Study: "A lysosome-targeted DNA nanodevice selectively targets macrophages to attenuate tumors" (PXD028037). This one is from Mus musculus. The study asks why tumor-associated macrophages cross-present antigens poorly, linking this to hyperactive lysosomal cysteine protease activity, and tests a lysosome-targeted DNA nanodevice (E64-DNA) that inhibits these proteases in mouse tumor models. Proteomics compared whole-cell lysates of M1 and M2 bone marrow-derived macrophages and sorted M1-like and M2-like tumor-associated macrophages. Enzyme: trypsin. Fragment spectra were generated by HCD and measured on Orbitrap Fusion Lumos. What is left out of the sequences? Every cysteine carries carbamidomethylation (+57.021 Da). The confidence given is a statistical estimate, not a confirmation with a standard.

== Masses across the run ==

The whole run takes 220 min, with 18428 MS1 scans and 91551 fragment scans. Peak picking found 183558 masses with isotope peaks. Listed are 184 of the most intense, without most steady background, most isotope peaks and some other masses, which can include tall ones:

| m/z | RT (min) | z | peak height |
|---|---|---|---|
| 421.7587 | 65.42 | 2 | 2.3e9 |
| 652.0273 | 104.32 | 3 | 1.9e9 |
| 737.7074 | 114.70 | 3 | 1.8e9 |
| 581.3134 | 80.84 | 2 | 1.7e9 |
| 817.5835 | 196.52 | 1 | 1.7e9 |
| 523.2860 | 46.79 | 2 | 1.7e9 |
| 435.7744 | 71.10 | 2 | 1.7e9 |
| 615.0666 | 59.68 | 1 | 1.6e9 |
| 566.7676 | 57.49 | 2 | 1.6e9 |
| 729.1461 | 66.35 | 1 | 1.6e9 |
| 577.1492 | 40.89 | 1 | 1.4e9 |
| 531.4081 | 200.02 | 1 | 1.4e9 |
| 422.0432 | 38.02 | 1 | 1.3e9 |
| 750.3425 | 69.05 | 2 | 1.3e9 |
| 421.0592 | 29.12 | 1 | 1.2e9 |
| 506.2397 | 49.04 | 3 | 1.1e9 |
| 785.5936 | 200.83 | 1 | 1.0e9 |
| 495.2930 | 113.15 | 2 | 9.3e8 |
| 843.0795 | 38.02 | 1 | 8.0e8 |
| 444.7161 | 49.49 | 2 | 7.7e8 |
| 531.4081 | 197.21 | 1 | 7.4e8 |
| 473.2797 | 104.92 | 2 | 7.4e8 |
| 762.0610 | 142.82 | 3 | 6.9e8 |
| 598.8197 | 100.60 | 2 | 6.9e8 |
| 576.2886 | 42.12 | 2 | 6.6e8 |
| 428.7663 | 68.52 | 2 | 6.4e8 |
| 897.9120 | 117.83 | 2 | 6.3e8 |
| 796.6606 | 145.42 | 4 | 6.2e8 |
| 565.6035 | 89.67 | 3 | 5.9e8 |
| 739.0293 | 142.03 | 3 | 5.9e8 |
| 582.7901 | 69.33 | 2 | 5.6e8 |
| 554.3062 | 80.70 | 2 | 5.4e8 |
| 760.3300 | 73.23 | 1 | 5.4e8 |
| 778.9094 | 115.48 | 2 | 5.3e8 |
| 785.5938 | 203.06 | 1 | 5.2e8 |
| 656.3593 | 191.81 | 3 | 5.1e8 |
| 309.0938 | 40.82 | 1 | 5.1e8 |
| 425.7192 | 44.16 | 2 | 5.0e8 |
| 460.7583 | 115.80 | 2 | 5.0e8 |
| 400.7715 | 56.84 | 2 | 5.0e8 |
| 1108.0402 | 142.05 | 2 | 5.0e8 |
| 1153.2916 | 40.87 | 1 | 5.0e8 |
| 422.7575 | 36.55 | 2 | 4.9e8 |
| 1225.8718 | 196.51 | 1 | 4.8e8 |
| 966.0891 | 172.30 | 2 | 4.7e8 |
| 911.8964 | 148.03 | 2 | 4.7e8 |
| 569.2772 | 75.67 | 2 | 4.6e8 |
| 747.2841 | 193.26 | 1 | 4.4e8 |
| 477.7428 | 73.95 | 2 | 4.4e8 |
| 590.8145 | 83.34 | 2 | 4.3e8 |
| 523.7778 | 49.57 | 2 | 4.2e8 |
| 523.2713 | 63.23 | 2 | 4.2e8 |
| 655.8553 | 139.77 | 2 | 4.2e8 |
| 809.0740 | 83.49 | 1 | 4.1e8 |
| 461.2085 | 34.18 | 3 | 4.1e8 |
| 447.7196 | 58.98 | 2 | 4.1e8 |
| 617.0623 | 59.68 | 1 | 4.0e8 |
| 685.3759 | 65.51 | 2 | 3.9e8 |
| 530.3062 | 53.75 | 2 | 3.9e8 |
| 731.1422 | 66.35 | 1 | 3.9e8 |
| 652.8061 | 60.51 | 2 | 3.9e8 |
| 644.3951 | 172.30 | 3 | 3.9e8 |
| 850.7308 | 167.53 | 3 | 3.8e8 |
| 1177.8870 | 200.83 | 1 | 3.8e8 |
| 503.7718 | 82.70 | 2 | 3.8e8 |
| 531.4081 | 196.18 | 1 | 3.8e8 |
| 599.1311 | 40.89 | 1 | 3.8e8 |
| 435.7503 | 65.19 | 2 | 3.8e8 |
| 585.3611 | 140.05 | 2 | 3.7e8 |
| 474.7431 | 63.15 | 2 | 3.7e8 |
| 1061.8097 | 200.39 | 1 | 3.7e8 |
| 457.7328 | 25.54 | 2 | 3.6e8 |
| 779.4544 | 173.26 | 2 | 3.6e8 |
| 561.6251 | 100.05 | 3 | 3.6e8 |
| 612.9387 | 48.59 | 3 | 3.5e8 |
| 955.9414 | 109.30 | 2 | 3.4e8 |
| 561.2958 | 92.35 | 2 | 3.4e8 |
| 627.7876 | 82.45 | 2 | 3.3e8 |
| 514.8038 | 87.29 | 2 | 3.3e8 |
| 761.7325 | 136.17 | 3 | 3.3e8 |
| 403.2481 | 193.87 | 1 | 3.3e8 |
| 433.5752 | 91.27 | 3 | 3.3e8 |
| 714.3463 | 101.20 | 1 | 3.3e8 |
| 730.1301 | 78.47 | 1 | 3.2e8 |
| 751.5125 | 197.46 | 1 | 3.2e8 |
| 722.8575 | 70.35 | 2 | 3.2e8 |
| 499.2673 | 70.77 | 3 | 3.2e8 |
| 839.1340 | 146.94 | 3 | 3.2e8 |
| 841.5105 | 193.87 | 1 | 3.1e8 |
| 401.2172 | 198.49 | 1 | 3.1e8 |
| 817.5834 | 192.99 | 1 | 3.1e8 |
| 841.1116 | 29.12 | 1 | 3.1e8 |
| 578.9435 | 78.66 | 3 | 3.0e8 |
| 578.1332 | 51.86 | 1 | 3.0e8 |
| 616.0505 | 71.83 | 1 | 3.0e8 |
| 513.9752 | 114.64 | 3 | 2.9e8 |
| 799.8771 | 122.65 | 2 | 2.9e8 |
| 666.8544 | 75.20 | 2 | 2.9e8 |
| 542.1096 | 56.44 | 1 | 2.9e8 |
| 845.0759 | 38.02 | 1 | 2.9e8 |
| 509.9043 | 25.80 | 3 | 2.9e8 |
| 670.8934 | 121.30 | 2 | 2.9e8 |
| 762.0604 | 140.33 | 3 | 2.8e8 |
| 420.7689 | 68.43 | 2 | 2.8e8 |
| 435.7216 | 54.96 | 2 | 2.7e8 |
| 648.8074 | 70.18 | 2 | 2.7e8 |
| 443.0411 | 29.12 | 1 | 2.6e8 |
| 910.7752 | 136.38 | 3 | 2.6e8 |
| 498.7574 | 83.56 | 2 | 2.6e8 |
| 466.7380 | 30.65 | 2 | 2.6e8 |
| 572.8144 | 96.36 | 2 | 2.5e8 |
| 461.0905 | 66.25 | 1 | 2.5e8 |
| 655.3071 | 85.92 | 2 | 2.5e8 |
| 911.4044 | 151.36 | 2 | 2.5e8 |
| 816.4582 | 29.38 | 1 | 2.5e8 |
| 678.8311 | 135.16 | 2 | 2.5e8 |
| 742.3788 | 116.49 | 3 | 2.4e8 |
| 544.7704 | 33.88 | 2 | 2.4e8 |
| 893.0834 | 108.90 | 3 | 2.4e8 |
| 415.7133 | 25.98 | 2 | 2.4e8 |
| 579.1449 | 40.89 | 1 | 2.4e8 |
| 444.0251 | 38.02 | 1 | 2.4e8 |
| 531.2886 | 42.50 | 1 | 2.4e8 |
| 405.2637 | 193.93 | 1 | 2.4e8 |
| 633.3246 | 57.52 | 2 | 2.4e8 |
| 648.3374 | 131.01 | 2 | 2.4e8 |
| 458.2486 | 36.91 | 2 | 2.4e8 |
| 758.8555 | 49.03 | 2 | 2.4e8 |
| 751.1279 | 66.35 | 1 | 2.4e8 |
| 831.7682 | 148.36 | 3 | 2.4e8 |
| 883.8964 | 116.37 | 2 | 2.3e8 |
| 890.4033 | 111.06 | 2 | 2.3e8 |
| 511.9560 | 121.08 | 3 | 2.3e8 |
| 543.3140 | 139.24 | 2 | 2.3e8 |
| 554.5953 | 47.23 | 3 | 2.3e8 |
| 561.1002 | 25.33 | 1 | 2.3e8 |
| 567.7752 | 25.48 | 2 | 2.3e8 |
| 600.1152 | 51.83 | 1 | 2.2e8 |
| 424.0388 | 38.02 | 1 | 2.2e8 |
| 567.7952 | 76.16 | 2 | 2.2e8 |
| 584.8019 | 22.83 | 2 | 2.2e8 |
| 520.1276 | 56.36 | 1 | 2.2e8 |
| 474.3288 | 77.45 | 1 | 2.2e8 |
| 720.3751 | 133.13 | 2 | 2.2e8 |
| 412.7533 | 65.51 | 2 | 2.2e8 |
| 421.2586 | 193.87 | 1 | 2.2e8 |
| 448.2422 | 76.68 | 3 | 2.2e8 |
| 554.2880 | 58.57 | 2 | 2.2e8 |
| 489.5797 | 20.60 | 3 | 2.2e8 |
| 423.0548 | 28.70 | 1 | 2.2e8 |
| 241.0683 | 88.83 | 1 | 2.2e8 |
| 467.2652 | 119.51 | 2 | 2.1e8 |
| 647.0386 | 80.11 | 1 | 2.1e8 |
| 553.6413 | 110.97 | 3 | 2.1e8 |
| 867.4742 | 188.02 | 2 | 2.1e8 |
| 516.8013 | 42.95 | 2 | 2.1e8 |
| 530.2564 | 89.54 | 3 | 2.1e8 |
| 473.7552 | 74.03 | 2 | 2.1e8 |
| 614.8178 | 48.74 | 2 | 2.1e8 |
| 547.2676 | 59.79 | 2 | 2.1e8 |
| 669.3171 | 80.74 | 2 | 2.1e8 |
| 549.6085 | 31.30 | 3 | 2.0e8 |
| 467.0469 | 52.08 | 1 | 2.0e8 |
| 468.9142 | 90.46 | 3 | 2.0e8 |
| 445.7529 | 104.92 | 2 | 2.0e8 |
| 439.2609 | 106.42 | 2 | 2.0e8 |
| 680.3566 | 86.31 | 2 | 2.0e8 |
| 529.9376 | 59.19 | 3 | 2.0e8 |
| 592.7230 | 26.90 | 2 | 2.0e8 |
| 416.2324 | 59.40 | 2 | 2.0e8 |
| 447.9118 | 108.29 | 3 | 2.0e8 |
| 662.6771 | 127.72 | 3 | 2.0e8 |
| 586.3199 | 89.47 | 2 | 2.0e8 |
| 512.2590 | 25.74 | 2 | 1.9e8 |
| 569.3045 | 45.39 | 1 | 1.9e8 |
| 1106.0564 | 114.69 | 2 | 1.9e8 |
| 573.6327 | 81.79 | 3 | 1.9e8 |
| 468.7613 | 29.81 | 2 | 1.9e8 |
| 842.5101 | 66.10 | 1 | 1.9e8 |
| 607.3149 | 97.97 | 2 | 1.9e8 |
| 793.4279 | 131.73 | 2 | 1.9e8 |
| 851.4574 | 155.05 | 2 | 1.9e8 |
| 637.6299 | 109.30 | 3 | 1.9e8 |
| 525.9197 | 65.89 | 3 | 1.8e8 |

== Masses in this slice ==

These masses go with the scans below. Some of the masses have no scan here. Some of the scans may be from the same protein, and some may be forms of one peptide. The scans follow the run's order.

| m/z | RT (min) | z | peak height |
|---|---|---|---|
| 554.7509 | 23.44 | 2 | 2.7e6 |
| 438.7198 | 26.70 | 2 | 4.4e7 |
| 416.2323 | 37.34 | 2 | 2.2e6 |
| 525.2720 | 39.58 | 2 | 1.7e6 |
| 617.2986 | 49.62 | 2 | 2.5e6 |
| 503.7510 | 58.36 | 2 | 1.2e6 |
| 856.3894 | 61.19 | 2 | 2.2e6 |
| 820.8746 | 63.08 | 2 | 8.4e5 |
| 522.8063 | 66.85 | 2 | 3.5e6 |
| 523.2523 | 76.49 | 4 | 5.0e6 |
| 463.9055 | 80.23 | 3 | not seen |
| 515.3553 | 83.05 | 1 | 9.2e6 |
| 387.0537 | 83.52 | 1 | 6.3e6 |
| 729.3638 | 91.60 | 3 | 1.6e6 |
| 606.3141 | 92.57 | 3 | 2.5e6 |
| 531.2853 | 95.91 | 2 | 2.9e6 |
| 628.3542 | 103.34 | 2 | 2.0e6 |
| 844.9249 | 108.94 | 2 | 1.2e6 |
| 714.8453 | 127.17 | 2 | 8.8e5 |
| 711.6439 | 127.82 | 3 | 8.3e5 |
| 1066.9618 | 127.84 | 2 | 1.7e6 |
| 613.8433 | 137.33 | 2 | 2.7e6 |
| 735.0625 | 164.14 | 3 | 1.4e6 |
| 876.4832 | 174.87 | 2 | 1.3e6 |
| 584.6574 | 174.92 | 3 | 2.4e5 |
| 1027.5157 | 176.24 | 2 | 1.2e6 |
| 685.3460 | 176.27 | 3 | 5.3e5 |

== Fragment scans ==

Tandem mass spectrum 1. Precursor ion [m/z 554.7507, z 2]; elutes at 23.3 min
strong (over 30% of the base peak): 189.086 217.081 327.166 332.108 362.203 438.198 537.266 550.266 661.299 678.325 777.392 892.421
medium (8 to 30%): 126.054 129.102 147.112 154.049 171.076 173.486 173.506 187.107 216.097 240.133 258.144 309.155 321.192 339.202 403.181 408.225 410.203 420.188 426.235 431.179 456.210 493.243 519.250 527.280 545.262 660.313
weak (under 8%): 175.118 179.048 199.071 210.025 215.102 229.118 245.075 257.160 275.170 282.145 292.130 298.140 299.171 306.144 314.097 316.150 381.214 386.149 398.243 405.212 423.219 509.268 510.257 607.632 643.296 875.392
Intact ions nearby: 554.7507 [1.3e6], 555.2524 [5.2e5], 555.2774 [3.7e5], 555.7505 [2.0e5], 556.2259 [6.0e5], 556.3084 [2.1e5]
Identified fragments: 129.10: y1-H2O, 147.11: y1, 187.11: int(DV-CO), 189.09: a2, 199.07: b2-H2O, 215.10: int(DV), 216.10: int(SQ), 217.08: b2, 245.08: int(ED), 257.16: y2-H2O, 258.14: y2-NH3, 275.17: y2, 314.10: b3-H2O, 332.11: b3, 362.20: y3, 403.18: a4, 431.18: b4, 438.20: y8-NH3^2, 493.24: y4, 550.27: y5, 660.31: y6-H2O, 661.30: y6-NH3, 678.33: y6, 777.39: y7, 875.39: y8-NH3, 892.42: y8
Proposed sequence: SEDVQGMSQK (prob. 0.99)

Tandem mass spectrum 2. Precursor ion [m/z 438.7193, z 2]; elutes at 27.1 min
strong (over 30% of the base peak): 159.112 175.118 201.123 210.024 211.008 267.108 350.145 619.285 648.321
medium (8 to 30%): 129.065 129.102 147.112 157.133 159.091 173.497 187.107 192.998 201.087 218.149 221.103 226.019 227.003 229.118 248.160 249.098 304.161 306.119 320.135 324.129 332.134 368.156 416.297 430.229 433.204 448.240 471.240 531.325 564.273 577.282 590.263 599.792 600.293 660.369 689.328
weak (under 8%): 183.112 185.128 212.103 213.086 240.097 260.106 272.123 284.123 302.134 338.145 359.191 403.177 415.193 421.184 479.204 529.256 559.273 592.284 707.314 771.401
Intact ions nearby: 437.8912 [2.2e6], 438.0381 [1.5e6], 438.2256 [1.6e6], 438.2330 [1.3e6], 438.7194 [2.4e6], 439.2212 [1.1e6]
Identified fragments: 129.10: y1-H2O, 147.11: y1, 201.12: a2, 229.12: b2, 248.16: y2, 272.12: int(AEA), 284.12: int(AET-H2O), 302.13: int(AET), 359.19: y3-H2O, 430.23: y4-H2O, 448.24: y4, 559.27: y5-H2O, 577.28: y5, 648.32: y6
Proposed sequence: DLAEAETK (prob. 0.99)

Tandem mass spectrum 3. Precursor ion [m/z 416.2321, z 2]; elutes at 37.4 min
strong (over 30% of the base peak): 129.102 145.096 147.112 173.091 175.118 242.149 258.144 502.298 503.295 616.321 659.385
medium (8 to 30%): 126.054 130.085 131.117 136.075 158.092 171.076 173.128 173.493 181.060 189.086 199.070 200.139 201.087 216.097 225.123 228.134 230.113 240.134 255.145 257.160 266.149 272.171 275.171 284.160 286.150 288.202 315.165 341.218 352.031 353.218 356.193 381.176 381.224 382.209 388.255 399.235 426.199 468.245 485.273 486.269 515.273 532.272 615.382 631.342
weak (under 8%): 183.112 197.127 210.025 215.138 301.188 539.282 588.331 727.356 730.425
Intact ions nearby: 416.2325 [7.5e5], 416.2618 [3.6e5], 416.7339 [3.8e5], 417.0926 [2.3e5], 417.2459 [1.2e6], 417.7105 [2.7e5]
Identified fragments: 129.10: y1-H2O, 130.09: y1-NH3, 147.11: y1, 189.09: a2, 199.07: b2-H2O, 257.16: y2-H2O, 258.14: y2-NH3, 275.17: y2, 315.17: int(SIN), 341.22: int(INL), 356.19: int(NLQ), 388.26: y3, 426.20: b4-H2O, 485.27: y4-NH3, 502.30: y4, 539.28: b5-H2O, 615.38: y5
Proposed sequence: ESINLQK (prob. 0.90)

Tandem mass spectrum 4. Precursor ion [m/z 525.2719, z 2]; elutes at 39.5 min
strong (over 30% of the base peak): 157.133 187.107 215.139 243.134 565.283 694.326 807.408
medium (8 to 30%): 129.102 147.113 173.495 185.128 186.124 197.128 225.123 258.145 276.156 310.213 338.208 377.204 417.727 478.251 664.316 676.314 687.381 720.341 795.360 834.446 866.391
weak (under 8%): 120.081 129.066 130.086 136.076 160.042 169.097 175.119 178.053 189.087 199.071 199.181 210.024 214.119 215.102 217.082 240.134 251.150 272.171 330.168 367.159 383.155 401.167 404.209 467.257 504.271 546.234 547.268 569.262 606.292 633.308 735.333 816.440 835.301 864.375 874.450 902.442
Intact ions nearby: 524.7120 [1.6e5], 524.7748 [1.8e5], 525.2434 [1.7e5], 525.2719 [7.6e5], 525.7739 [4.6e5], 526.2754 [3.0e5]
Identified fragments: 129.10: y1-H2O, 130.09: y1-NH3, 147.11: y1, 189.09: int(ST), 215.14: a2, 225.12: b2-H2O, 243.13: b2, 258.15: y2-H2O, 276.16: y2, 338.21: b3-H2O, 377.20: y3, 404.21: y7^2, 478.25: y4, 547.27: y5-H2O, 565.28: y5, 676.31: y6-H2O, 694.33: y6, 807.41: y7
Proposed sequence: ELIESTTEK (prob. 0.99)
Apparently also in the isolation window: ESLSEVEEK, charge 2, m/z 525.25; its peaks: 217.08: b2, 330.17: b3, 504.27: y4, 633.31: y5, 720.34: y6

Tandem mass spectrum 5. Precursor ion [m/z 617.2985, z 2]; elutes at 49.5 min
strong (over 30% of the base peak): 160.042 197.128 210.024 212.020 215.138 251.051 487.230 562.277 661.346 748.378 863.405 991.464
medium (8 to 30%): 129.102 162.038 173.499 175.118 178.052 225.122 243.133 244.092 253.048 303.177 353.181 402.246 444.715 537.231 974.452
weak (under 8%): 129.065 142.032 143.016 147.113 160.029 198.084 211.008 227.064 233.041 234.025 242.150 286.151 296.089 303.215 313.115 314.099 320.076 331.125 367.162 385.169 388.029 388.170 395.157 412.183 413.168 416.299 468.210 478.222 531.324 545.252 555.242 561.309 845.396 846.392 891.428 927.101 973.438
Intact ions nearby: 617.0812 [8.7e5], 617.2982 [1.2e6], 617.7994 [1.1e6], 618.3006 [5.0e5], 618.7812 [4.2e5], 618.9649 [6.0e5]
Identified fragments: 175.12: y1, 215.14: a2, 225.12: b2-H2O, 242.15: int(IQ), 243.13: b2, 244.09: int(QD), 286.15: y2-NH3, 303.18: y2, 313.12: int(QDS-H2O), 331.13: int(QDS), 353.18: b3-H2O, 402.25: y3, 468.21: b4-H2O, 487.23: y8-H2O^2, 545.25: y4-NH3, 555.24: b5-H2O, 562.28: y4, 661.35: y5, 748.38: y6, 845.40: y7-H2O, 863.41: y7, 991.46: y8
Proposed sequence: EIQDSVCVQR (prob. 0.99)

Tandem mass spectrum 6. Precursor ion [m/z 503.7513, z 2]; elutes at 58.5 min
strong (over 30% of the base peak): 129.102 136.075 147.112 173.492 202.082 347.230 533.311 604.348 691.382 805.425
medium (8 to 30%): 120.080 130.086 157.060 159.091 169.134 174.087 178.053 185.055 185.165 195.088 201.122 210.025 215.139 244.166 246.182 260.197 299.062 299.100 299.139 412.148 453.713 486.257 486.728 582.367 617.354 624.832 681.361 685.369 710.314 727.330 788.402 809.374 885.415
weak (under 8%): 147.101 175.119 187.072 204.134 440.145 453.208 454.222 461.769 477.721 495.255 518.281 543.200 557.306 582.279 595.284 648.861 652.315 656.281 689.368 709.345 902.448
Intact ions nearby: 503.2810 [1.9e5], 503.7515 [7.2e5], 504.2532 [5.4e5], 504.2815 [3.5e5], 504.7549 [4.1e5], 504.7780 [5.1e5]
Identified fragments: 129.10: y1-H2O, 130.09: y1-NH3, 147.11: y1, 159.09: imm W, 174.09: a2, 185.06: b2-NH3, 201.12: int(SL), 202.08: b2, 260.20: y2, 299.10: b3-NH3, 347.23: y3, 533.31: y4, 604.35: y5, 691.38: y6, 788.40: y7-NH3, 805.43: y7, 902.45: y8-NH3
Proposed sequence: SNNSAWSLK (prob. 0.99)

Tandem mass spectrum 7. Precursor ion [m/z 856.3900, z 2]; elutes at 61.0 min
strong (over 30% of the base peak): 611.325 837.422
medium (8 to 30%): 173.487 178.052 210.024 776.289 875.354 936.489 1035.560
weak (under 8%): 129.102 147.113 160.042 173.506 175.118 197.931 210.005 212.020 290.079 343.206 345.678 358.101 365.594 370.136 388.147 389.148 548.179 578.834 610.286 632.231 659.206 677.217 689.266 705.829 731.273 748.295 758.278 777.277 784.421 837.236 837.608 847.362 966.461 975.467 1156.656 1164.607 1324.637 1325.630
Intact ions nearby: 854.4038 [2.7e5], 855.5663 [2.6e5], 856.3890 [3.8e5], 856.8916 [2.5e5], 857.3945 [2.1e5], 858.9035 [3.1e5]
Identified fragments: 175.12: y1, 290.08: int(EC), 343.21: y3, 370.14: b5-H2O, 388.15: b5, 389.15: int(CEV), 548.18: b6, 611.33: y6, 659.21: b7-H2O, 677.22: b7, 748.30: a8, 758.28: b8-H2O, 776.29: b8, 837.42: y8, 847.36: a9, 875.35: b9, 936.49: y9, 1035.56: y10, 1164.61: y11, 1324.64: y12, 1325.63: y12+i
Proposed sequence: SGGGECEVVPEPGNPAR (prob. 0.99)

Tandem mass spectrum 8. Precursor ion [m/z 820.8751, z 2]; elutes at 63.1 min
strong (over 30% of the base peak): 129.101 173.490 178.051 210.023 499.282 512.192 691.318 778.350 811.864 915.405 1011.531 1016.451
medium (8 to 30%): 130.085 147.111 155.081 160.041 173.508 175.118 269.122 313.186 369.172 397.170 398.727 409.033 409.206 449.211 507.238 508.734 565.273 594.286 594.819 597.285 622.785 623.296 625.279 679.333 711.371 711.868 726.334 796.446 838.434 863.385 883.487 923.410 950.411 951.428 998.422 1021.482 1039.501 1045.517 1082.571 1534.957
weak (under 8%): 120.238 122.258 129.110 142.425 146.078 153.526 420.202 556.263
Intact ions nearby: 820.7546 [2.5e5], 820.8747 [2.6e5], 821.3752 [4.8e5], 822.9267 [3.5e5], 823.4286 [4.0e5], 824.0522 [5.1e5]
Identified fragments: 129.10: y1-H2O, 130.09: y1-NH3, 147.11: y1, 369.17: a4, 397.17: b4, 420.20: y4, 449.21: y9-H2O^2, 507.24: y5, 508.73: y10^2, 512.19: b5, 556.26: y11-H2O^2, 565.27: y11^2, 597.29: a6, 622.79: y12^2, 625.28: b6, 679.33: y13^2, 691.32: y7, 726.33: b7, 778.35: y8, 811.86: precursor-H2O^2, 863.39: b8, 915.41: y9, 950.41: b9, 1016.45: y10
Proposed sequence: (pyro)-QGDLDITHSPSSGSEK (prob. 0.99)
Apparently also in the isolation window: KTGSPGGPGVGGSPGGGAAGASPSLPPSAK, charge 3, m/z 820.76; its peaks: 499.28: y5, 796.45: y8, 838.43: b10, 1011.53: y11, 1039.50: b13, 1082.57: y12

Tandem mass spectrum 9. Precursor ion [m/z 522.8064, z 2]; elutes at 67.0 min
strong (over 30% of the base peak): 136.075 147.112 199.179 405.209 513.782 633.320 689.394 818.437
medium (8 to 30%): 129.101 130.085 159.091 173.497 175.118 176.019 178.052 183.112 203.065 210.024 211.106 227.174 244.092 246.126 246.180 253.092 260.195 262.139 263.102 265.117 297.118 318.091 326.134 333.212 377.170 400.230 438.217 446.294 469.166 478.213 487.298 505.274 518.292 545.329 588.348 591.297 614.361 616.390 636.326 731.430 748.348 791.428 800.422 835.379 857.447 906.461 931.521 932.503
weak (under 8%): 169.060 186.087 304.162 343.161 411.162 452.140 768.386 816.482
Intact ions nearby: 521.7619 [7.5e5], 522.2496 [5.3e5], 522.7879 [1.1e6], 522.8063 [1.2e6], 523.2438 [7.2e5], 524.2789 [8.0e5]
Identified fragments: 175.12: y1, 199.18: a2, 227.17: b2, 487.30: y4, 588.35: y5, 689.39: y6, 800.42: y7-H2O, 818.44: y7, 931.52: y8
Proposed sequence: LLETTNVVR (prob. 0.99)

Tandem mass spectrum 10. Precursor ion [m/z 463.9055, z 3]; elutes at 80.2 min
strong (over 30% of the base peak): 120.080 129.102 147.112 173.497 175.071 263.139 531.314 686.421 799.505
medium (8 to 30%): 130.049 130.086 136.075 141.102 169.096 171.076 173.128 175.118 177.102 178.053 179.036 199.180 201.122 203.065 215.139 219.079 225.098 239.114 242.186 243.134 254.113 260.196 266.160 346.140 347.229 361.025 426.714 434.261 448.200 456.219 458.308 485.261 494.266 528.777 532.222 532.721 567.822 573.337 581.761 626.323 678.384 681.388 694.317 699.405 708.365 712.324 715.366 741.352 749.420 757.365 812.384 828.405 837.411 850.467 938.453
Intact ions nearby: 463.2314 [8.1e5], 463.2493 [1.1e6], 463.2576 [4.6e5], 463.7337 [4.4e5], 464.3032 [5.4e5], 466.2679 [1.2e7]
Identified fragments: 120.08: imm F, 129.10: y1-H2O, 130.09: y1-NH3, 147.11: y1, 175.07: a2, 203.07: b2, 242.19: y2-H2O, 260.20: y2, 266.16: y5^2, 347.23: y3, 434.26: y4, 485.26: y9-H2O^2, 494.27: y9^2, 528.78: y10-H2O^2, 531.31: y5, 678.38: y6, 694.32: b7-H2O, 712.32: b7, 749.42: y7, 850.47: y8
Proposed sequence: DSLSHTAFPSSLK (prob. 0.99)

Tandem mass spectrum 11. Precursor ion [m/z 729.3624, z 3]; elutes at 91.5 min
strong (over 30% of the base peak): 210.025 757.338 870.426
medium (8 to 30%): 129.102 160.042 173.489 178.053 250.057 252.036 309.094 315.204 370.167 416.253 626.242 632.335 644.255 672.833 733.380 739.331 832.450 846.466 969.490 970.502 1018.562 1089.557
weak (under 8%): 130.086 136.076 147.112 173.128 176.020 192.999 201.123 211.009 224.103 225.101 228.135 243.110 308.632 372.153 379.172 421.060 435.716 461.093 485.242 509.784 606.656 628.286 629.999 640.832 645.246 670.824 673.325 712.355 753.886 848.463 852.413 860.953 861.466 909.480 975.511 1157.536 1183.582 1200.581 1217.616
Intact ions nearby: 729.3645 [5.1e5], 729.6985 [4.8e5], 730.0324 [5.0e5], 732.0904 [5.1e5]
Identified fragments: 130.09: y1-NH3, 147.11: y1, 201.12: y2-NH3, 225.10: b2, 228.14: int(VQ), 243.11: int(QN), 315.20: y3, 370.17: b7-H2O^2, 372.15: int(QNE), 379.17: b7^2, 416.25: y4, 435.72: b8^2, 485.24: int(QNEL), 626.24: b6-H2O, 632.34: y6, 644.26: b6, 670.82: b12^2, 733.38: y7, 739.33: b7-H2O, 757.34: b7, 846.47: y8, 852.41: b8-H2O, 870.43: b8, 969.49: b9, 975.51: y9, 1089.56: y10, 1200.58: y11-NH3, 1217.62: y11
Proposed sequence: HSSCATIIVQNELTSETPAK (prob. 0.99)

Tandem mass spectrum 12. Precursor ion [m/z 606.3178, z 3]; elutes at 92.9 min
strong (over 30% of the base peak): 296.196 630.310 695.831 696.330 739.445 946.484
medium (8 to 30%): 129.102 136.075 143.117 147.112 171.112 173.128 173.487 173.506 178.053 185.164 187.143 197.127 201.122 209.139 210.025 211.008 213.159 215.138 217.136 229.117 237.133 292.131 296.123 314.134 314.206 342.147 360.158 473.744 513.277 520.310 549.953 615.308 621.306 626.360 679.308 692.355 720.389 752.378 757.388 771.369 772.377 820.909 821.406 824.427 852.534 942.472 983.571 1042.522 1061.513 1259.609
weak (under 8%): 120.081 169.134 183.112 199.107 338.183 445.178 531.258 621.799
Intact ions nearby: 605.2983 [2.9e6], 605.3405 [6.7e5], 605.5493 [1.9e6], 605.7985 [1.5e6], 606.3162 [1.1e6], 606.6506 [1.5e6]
Identified fragments: 129.10: y1-H2O, 147.11: y1, 187.14: a2, 197.13: b2-H2O, 215.14: b2, 296.12: int(PTD-H2O), 296.20: b3-H2O, 314.13: int(PTD), 314.21: b3, 445.18: int(MPTD), 473.74: y9^2, 520.31: y5, 531.26: y10^2, 621.31: y12-H2O^2, 621.80: y12-NH3^2, 630.31: y12^2, 695.83: y13^2, 696.33: y13^2+i, 720.39: y7, 752.38: y14^2, 946.48: y9, 1061.51: y10, 1259.61: y12
Proposed sequence: LTVLMPTDPEEASASKK (prob. 0.99)

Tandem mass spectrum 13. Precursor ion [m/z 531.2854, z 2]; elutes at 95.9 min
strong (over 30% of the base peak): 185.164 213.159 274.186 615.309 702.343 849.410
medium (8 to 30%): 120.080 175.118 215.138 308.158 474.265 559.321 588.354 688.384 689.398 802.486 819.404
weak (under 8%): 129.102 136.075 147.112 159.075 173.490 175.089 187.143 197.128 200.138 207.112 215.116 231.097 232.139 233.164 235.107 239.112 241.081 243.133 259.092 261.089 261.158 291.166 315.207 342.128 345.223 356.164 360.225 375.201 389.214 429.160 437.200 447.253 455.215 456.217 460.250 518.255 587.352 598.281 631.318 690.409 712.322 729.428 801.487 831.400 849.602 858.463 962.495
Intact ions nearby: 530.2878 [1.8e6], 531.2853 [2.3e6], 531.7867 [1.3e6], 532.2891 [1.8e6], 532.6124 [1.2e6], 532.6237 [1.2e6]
Identified fragments: 120.08: imm F, 175.12: y1, 185.16: a2, 207.11: int(FS-CO), 213.16: b2, 233.16: int(LF-CO), 235.11: int(FS), 261.16: int(LF), 274.19: y2, 308.16: y5^2, 342.13: int(PED), 360.23: b3, 389.21: y3, 429.16: int(SPED), 447.25: b4, 518.26: y4, 598.28: y5-NH3, 615.31: y5, 702.34: y6, 831.40: y7-H2O, 849.41: y7, 962.50: y8
Proposed sequence: VLFSPEDVR (prob. 0.99)

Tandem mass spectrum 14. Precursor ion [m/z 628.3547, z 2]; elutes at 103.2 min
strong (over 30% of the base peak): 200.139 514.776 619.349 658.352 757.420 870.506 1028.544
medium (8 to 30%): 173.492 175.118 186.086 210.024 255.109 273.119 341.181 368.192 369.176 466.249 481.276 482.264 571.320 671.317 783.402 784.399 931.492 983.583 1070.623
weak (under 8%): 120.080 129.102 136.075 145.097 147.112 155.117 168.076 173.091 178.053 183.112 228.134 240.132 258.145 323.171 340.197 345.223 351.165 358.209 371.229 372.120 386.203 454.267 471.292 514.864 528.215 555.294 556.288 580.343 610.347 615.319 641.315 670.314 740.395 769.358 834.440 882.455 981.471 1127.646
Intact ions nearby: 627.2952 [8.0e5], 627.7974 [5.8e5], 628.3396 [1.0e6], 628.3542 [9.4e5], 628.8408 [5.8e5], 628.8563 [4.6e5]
Identified fragments: 168.08: b2-H2O, 175.12: y1, 186.09: b2, 240.13: int(GSL-H2O), 255.11: b3-H2O, 258.15: int(GSL), 273.12: b3, 345.22: y3, 358.21: a4, 368.19: b4-H2O, 369.18: b4-NH3, 371.23: int(GSLL), 386.20: b4, 481.28: b5-H2O, 482.26: b5-NH3, 571.32: y5, 580.34: b6-H2O, 619.35: precursor-H2O^2, 641.32: y6-NH3, 658.35: y6, 740.40: y7-NH3, 757.42: y7, 870.51: y8, 983.58: y9, 1070.62: y10, 1127.65: y11
Proposed sequence: QGSLLVSPEGLR (prob. 0.99)

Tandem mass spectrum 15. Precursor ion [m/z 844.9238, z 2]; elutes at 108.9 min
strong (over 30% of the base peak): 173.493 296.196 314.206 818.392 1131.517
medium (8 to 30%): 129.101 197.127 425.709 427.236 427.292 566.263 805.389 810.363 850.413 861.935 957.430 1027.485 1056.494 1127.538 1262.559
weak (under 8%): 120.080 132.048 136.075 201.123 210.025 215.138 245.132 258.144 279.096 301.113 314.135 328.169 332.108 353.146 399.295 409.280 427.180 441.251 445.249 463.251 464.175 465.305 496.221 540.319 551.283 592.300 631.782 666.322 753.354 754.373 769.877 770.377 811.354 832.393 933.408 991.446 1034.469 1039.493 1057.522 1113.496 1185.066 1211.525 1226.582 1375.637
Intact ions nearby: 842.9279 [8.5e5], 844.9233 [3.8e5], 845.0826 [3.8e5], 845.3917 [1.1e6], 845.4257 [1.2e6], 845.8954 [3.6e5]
Against scan 12, the neutral mass is about 128.10 Da lighter. Shared peaks include scan 12's b2 and b3. Moved by the same mass, divided by the ion's charge: scan 12's y7 to 592.30 (y6 here), y9 to 818.39 (y8 here), y10 to 933.41 (y9 here), y12 to 1131.52 (y11 here), y12^2 to 566.26 (y11^2 here).
Identified fragments: 129.10: y1-H2O, 197.13: b2-H2O, 201.12: int(TV), 215.14: b2, 245.13: int(LM), 296.20: b3-H2O, 314.14: int(PTD), 314.21: b3, 399.30: a4, 409.28: b4-H2O, 427.18: int(PEEA), 427.29: b4, 441.25: int(VLMP), 445.25: y5-H2O, 463.25: y5, 540.32: b5-H2O, 566.26: y11^2, 592.30: y6, 631.78: y12^2, 818.39: y8, 933.41: y9, 1034.47: y10, 1113.50: y11-H2O, 1131.52: y11, 1226.58: b11, 1262.56: y12, 1375.64: y13
Proposed sequence: LTVLMPTDPEEASASK (prob. 0.99)
Apparently also in the isolation window: YDGQVAVFGSDFQEK, charge 2, m/z 845.39; its peaks: 279.10: b2, 464.18: b4, 551.28: y4, 810.36: y7, 957.43: y8, 1056.49: y9, 1127.54: y10

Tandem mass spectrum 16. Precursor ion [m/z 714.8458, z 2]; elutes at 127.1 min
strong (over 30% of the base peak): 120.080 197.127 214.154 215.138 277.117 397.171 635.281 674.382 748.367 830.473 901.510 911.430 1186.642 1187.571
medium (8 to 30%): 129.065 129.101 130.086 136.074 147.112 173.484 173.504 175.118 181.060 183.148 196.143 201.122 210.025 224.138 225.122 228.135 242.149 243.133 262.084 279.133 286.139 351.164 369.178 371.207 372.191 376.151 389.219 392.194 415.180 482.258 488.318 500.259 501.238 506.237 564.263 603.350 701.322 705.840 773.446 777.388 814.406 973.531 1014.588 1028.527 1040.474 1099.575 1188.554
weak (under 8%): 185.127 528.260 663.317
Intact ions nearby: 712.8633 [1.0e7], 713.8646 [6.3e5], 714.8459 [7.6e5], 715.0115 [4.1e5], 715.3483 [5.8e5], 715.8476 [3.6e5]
Identified fragments: 120.08: imm F, 129.10: y1-H2O, 130.09: y1-NH3, 136.07: imm Y, 147.11: y1, 214.15: a2, 224.14: b2-H2O, 225.12: b2-NH3, 242.15: b2, 371.21: b3-H2O, 372.19: b3-NH3, 389.22: b3, 392.19: y3, 500.26: b4-H2O, 501.24: b4-NH3, 506.24: y4, 635.28: y5, 663.32: b5-H2O, 705.84: precursor-H2O^2, 748.37: y6, 777.39: b6-NH3, 911.43: y7, 1040.47: y8
Proposed sequence: QLFEYLENNMK (prob. 0.99)

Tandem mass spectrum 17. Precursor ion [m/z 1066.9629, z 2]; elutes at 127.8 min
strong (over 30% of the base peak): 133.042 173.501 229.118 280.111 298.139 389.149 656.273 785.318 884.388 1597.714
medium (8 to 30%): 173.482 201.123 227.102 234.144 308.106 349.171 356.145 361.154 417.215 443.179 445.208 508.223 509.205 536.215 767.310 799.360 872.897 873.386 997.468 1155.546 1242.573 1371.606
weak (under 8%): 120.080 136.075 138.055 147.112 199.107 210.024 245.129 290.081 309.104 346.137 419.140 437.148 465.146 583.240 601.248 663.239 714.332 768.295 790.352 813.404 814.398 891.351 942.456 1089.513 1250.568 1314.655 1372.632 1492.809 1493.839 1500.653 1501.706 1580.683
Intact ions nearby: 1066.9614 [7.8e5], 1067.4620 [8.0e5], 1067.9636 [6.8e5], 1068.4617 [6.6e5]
Identified fragments: 120.08: imm F, 133.04: imm C(cam), 147.11: y1, 199.11: int(PE-CO), 201.12: a2, 227.10: int(PE), 229.12: b2, 234.14: y2, 245.13: int(FP), 280.11: int(CF-CO), 290.08: int(EC), 308.11: int(CF), 349.17: y3, 356.15: int(PEE), 361.15: a3, 389.15: b3, 419.14: int(ECF-H2O), 437.15: int(ECF), 443.18: int(PEES), 508.22: a4, 509.21: y4, 536.22: b4, 601.25: int(PEESSA), 656.27: y5, 767.31: y6-H2O, 768.30: y6-NH3, 785.32: y6, 790.35: y14-H2O^2, 799.36: y14^2, 872.90: y15^2, 884.39: y7, 891.35: b7, 997.47: y8, 1155.55: y10, 1242.57: y11, 1371.61: y12, 1500.65: y13, 1580.68: y14-NH3, 1597.71: y14
Proposed sequence: VECFPEESSALVEFCDSK (prob. 0.99)

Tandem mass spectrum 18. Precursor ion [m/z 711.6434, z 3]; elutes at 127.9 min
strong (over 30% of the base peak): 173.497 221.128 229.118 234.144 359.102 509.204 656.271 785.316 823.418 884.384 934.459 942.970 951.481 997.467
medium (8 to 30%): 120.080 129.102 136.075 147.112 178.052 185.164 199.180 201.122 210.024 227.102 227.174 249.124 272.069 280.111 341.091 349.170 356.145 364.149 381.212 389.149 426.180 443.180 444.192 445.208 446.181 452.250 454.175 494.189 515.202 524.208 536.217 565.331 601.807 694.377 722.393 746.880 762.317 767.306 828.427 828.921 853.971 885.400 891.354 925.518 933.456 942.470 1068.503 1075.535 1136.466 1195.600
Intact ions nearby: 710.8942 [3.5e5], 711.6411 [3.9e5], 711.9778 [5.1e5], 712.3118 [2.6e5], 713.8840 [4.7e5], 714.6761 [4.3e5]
The same neutral mass as scan 17, at another charge and at about the same time. Recurring here: scan 17's y1, y2, y3, y4, y5, y6, y7 and y8.
Identified fragments: 120.08: imm F, 129.10: y1-H2O, 147.11: y1, 201.12: a2, 229.12: b2, 234.14: y2, 349.17: y3, 356.15: int(PEE), 389.15: b3, 443.18: int(PEES), 509.20: y4, 536.22: b4, 656.27: y5, 762.32: b6, 767.31: y6-H2O, 785.32: y6, 884.38: y7, 891.35: b7, 997.47: y8, 1068.50: y9, 1136.47: b10
Proposed sequence: VECFPEESSALVEFCDSK (prob. 0.99)

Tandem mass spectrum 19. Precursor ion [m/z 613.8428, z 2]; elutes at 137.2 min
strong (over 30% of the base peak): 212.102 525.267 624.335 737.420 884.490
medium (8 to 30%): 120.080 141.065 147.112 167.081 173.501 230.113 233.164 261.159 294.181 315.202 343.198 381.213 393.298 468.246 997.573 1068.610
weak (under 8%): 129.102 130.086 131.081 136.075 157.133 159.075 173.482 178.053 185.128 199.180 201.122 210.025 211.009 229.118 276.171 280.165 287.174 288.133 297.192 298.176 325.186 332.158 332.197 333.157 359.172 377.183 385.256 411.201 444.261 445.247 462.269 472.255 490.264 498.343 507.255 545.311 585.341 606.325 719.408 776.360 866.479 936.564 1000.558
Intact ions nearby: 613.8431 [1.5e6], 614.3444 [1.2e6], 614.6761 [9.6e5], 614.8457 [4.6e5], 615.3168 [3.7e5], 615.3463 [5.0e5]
Identified fragments: 120.08: imm F, 129.10: y1-H2O, 130.09: y1-NH3, 131.08: a2, 141.07: b2-H2O, 147.11: y1, 157.13: int(AL-CO), 159.08: b2, 185.13: int(AL), 212.10: b3-H2O, 230.11: b3, 233.16: int(LF-CO), 261.16: int(LF), 276.17: y2-H2O, 294.18: y2, 315.20: a4, 325.19: b4-H2O, 332.20: int(ALF), 343.20: b4, 381.21: y3, 462.27: a5, 468.25: y4, 472.26: b5-H2O, 490.26: b5, 507.26: y5-H2O, 525.27: y5, 606.33: y6-H2O, 624.34: y6, 719.41: y7-H2O, 737.42: y7, 866.48: y8-H2O, 884.49: y8, 997.57: y9, 1068.61: y10
Proposed sequence: GTALFLVGSSFK (prob. 0.99)

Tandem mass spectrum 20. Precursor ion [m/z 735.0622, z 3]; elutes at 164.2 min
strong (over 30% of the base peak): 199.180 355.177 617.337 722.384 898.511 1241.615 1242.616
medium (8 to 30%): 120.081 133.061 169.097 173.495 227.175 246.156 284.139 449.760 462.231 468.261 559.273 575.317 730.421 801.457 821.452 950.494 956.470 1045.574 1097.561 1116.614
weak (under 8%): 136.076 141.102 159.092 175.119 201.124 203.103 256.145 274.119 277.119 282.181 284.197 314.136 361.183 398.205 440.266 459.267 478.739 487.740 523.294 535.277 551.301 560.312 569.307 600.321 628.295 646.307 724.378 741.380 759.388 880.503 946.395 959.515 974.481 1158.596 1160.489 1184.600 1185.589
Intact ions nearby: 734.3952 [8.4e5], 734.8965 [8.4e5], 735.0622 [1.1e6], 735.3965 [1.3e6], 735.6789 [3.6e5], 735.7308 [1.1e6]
Identified fragments: 120.08: imm F, 141.10: int(PA-CO), 169.10: int(PA), 175.12: y1, 201.12: int(LS), 203.10: b2, 282.18: int(PAI), 314.14: b3-H2O, 449.76: y9^2, 459.27: y4, 523.29: y10^2, 559.27: b5, 560.31: y5, 617.34: y6, 628.30: b6-H2O, 646.31: b6, 730.42: y7, 741.38: b7-H2O, 759.39: b7, 801.46: y8, 880.50: y9-H2O, 898.51: y9, 956.47: b9-H2O, 974.48: b9, 1045.57: y10, 1116.61: y11, 1158.60: b11
Proposed sequence: TTENLSLQSIAFPAIGTGNLR (prob. 0.99)
Apparently also in the isolation window: LLGSFEVFITDAR, charge 2, m/z 734.39; its peaks: 227.18: b2, 246.16: y2, 284.20: b3, 361.18: y3, 462.23: y4, 575.32: y5, 722.38: y6, 821.45: y7, 950.49: y8, 1097.56: y9, 1184.60: y10, 1241.62: y11

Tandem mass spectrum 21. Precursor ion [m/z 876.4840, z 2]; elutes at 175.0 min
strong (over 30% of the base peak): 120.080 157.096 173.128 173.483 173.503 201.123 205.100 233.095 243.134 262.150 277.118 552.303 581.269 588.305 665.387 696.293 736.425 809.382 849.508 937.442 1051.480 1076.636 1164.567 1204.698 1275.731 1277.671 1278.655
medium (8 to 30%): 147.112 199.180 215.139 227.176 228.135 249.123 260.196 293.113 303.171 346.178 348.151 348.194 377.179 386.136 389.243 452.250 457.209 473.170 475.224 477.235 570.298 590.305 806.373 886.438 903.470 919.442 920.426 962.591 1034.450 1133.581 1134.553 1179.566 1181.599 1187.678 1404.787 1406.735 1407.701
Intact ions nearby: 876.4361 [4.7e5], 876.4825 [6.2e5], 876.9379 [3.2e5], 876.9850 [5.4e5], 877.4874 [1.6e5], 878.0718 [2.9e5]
Identified fragments: 120.08: imm F, 147.11: y1, 173.13: a2, 201.12: b2, 260.20: y2, 348.19: b3, 389.24: y3, 477.24: b4, 552.30: y4, 665.39: y5, 736.43: y6, 849.51: y7, 886.44: b8-NH3, 962.59: y8, 1076.64: y9, 1187.68: y10-NH3, 1204.70: y10, 1275.73: y11, 1404.79: y12
Proposed sequence: SLFEAQNILAIYELK (prob. 0.99)

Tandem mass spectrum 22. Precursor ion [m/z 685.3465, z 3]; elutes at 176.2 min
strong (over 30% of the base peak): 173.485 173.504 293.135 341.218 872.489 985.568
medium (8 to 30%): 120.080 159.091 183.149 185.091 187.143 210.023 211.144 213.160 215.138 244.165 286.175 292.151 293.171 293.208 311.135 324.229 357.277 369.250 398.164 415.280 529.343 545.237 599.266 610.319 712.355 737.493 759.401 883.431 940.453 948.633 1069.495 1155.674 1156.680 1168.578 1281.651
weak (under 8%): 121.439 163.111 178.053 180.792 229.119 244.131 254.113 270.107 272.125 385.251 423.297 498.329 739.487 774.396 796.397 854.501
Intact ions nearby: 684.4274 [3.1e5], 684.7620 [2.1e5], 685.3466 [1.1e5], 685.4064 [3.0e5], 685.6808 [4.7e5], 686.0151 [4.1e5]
Identified fragments: 120.08: imm F, 159.09: imm W, 185.09: b2, 244.13: a3, 244.17: y2, 254.11: b3-H2O, 270.11: int(GPD), 272.13: b3, 311.14: b4-H2O, 324.23: int(PLL), 341.22: y3, 398.16: b5-H2O, 423.30: int(PLLV), 545.24: b6-H2O, 610.32: y6, 796.40: y7, 883.43: y8, 940.45: y9, 1069.50: y10, 1281.65: y12
Proposed sequence: (ac)-AASGSFPLLVEGSWGPDPPK (prob. 0.99)

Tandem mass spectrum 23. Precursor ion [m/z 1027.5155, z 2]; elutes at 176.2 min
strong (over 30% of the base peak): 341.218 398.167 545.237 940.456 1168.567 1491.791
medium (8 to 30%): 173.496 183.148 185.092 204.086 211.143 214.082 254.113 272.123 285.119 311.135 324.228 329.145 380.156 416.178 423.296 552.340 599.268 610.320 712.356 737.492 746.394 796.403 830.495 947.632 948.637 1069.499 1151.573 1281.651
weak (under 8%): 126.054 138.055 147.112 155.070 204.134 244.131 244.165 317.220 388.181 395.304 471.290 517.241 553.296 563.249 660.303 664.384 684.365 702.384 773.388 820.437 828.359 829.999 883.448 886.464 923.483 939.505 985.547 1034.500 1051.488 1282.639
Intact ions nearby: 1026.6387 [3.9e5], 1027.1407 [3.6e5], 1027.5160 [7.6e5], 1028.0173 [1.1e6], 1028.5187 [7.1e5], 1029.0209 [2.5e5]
The same neutral mass as scan 22, at another charge and at about the same time. Shared peaks include that scan's y2, y3, y6, y7, y8, y9, y10 and y12.
Identified fragments: 147.11: y1, 183.15: int(PL-CO), 185.09: b2, 211.14: int(PL), 244.13: a3, 244.17: y2, 254.11: b3-H2O, 272.12: b3, 311.14: b4-H2O, 324.23: int(PLL), 329.15: b4, 341.22: y3, 388.18: a5, 398.17: b5-H2O, 416.18: b5, 423.30: int(PLLV), 545.24: b6-H2O, 552.34: int(PLLVE), 553.30: y5, 563.25: b6, 610.32: y6, 660.30: b7, 746.39: y14^2, 773.39: b8, 796.40: y7, 883.45: y8, 886.46: b9, 940.46: y9, 985.55: b10, 1051.49: y10-H2O, 1069.50: y10, 1168.57: y11, 1281.65: y12, 1491.79: y14
Proposed sequence: (ac)-AASGSFPLLVEGSWGPDPPK (prob. 0.99)

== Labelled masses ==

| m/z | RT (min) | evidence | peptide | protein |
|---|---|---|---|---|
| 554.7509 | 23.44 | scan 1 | SEDVQGMSQK | Parp14 |
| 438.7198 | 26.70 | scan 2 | DLAEAETK | Parp14 |
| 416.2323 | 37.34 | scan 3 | ESINLQK | - |
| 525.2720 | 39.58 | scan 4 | ELIESTTEK | Parp14 |
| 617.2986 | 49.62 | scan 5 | EIQDSVCVQR | Parp14 |
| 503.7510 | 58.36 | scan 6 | SNNSAWSLK | Parp14 |
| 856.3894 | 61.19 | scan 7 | SGGGECEVVPEPGNPAR | Parp14 |
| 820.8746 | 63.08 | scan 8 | (pyro)-QGDLDITHSPSSGSEK | Parp14 |
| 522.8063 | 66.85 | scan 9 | LLETTNVVR | Parp14 |
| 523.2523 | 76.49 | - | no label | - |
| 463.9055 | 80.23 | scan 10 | DSLSHTAFPSSLK | Parp14 |
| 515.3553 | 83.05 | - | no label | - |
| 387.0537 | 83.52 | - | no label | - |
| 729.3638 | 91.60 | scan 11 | HSSCATIIVQNELTSETPAK | Parp14 |
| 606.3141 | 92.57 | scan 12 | LTVLMPTDPEEASASKK | Parp14 |
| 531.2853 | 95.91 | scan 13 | VLFSPEDVR | Parp14 |
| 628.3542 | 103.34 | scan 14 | QGSLLVSPEGLR | Parp14 |
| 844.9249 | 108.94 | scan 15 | LTVLMPTDPEEASASK | Parp14 |
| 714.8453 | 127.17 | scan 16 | QLFEYLENNMK | Parp14 |
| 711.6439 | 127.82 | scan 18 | VECFPEESSALVEFCDSK | Parp14 |
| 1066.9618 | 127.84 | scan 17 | VECFPEESSALVEFCDSK | Parp14 |
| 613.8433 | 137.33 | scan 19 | GTALFLVGSSFK | Parp14 |
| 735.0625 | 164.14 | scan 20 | TTENLSLQSIAFPAIGTGNLR | Parp14 |
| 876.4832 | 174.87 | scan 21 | SLFEAQNILAIYELK | Parp14 |
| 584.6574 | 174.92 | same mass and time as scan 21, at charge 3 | SLFEAQNILAIYELK | Parp14 |
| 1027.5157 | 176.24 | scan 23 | (ac)-AASGSFPLLVEGSWGPDPPK | Parp14 |
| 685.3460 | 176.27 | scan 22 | (ac)-AASGSFPLLVEGSWGPDPPK | Parp14 |

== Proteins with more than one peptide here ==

- Scans 1, 2, 4, 5, 6, 7, 8, 9, 10, 11, 12, 13, 14, 15, 16, 17, 18, 19, 20, 21, 22 and 23: 20 peptides of Protein mono-ADP-ribosyltransferase PARP14 (Parp14, Q2EMV9). These scans cover residues 2-21, 37-53, 56-64, 85-101, 120-135, 222-230, 260-277, 437-446, 449-457, 555-589, 623-642, 658-668, 730-739, 991-1003, 1015-1026, 1110-1118 and 1130-1150 of its 1817 residues.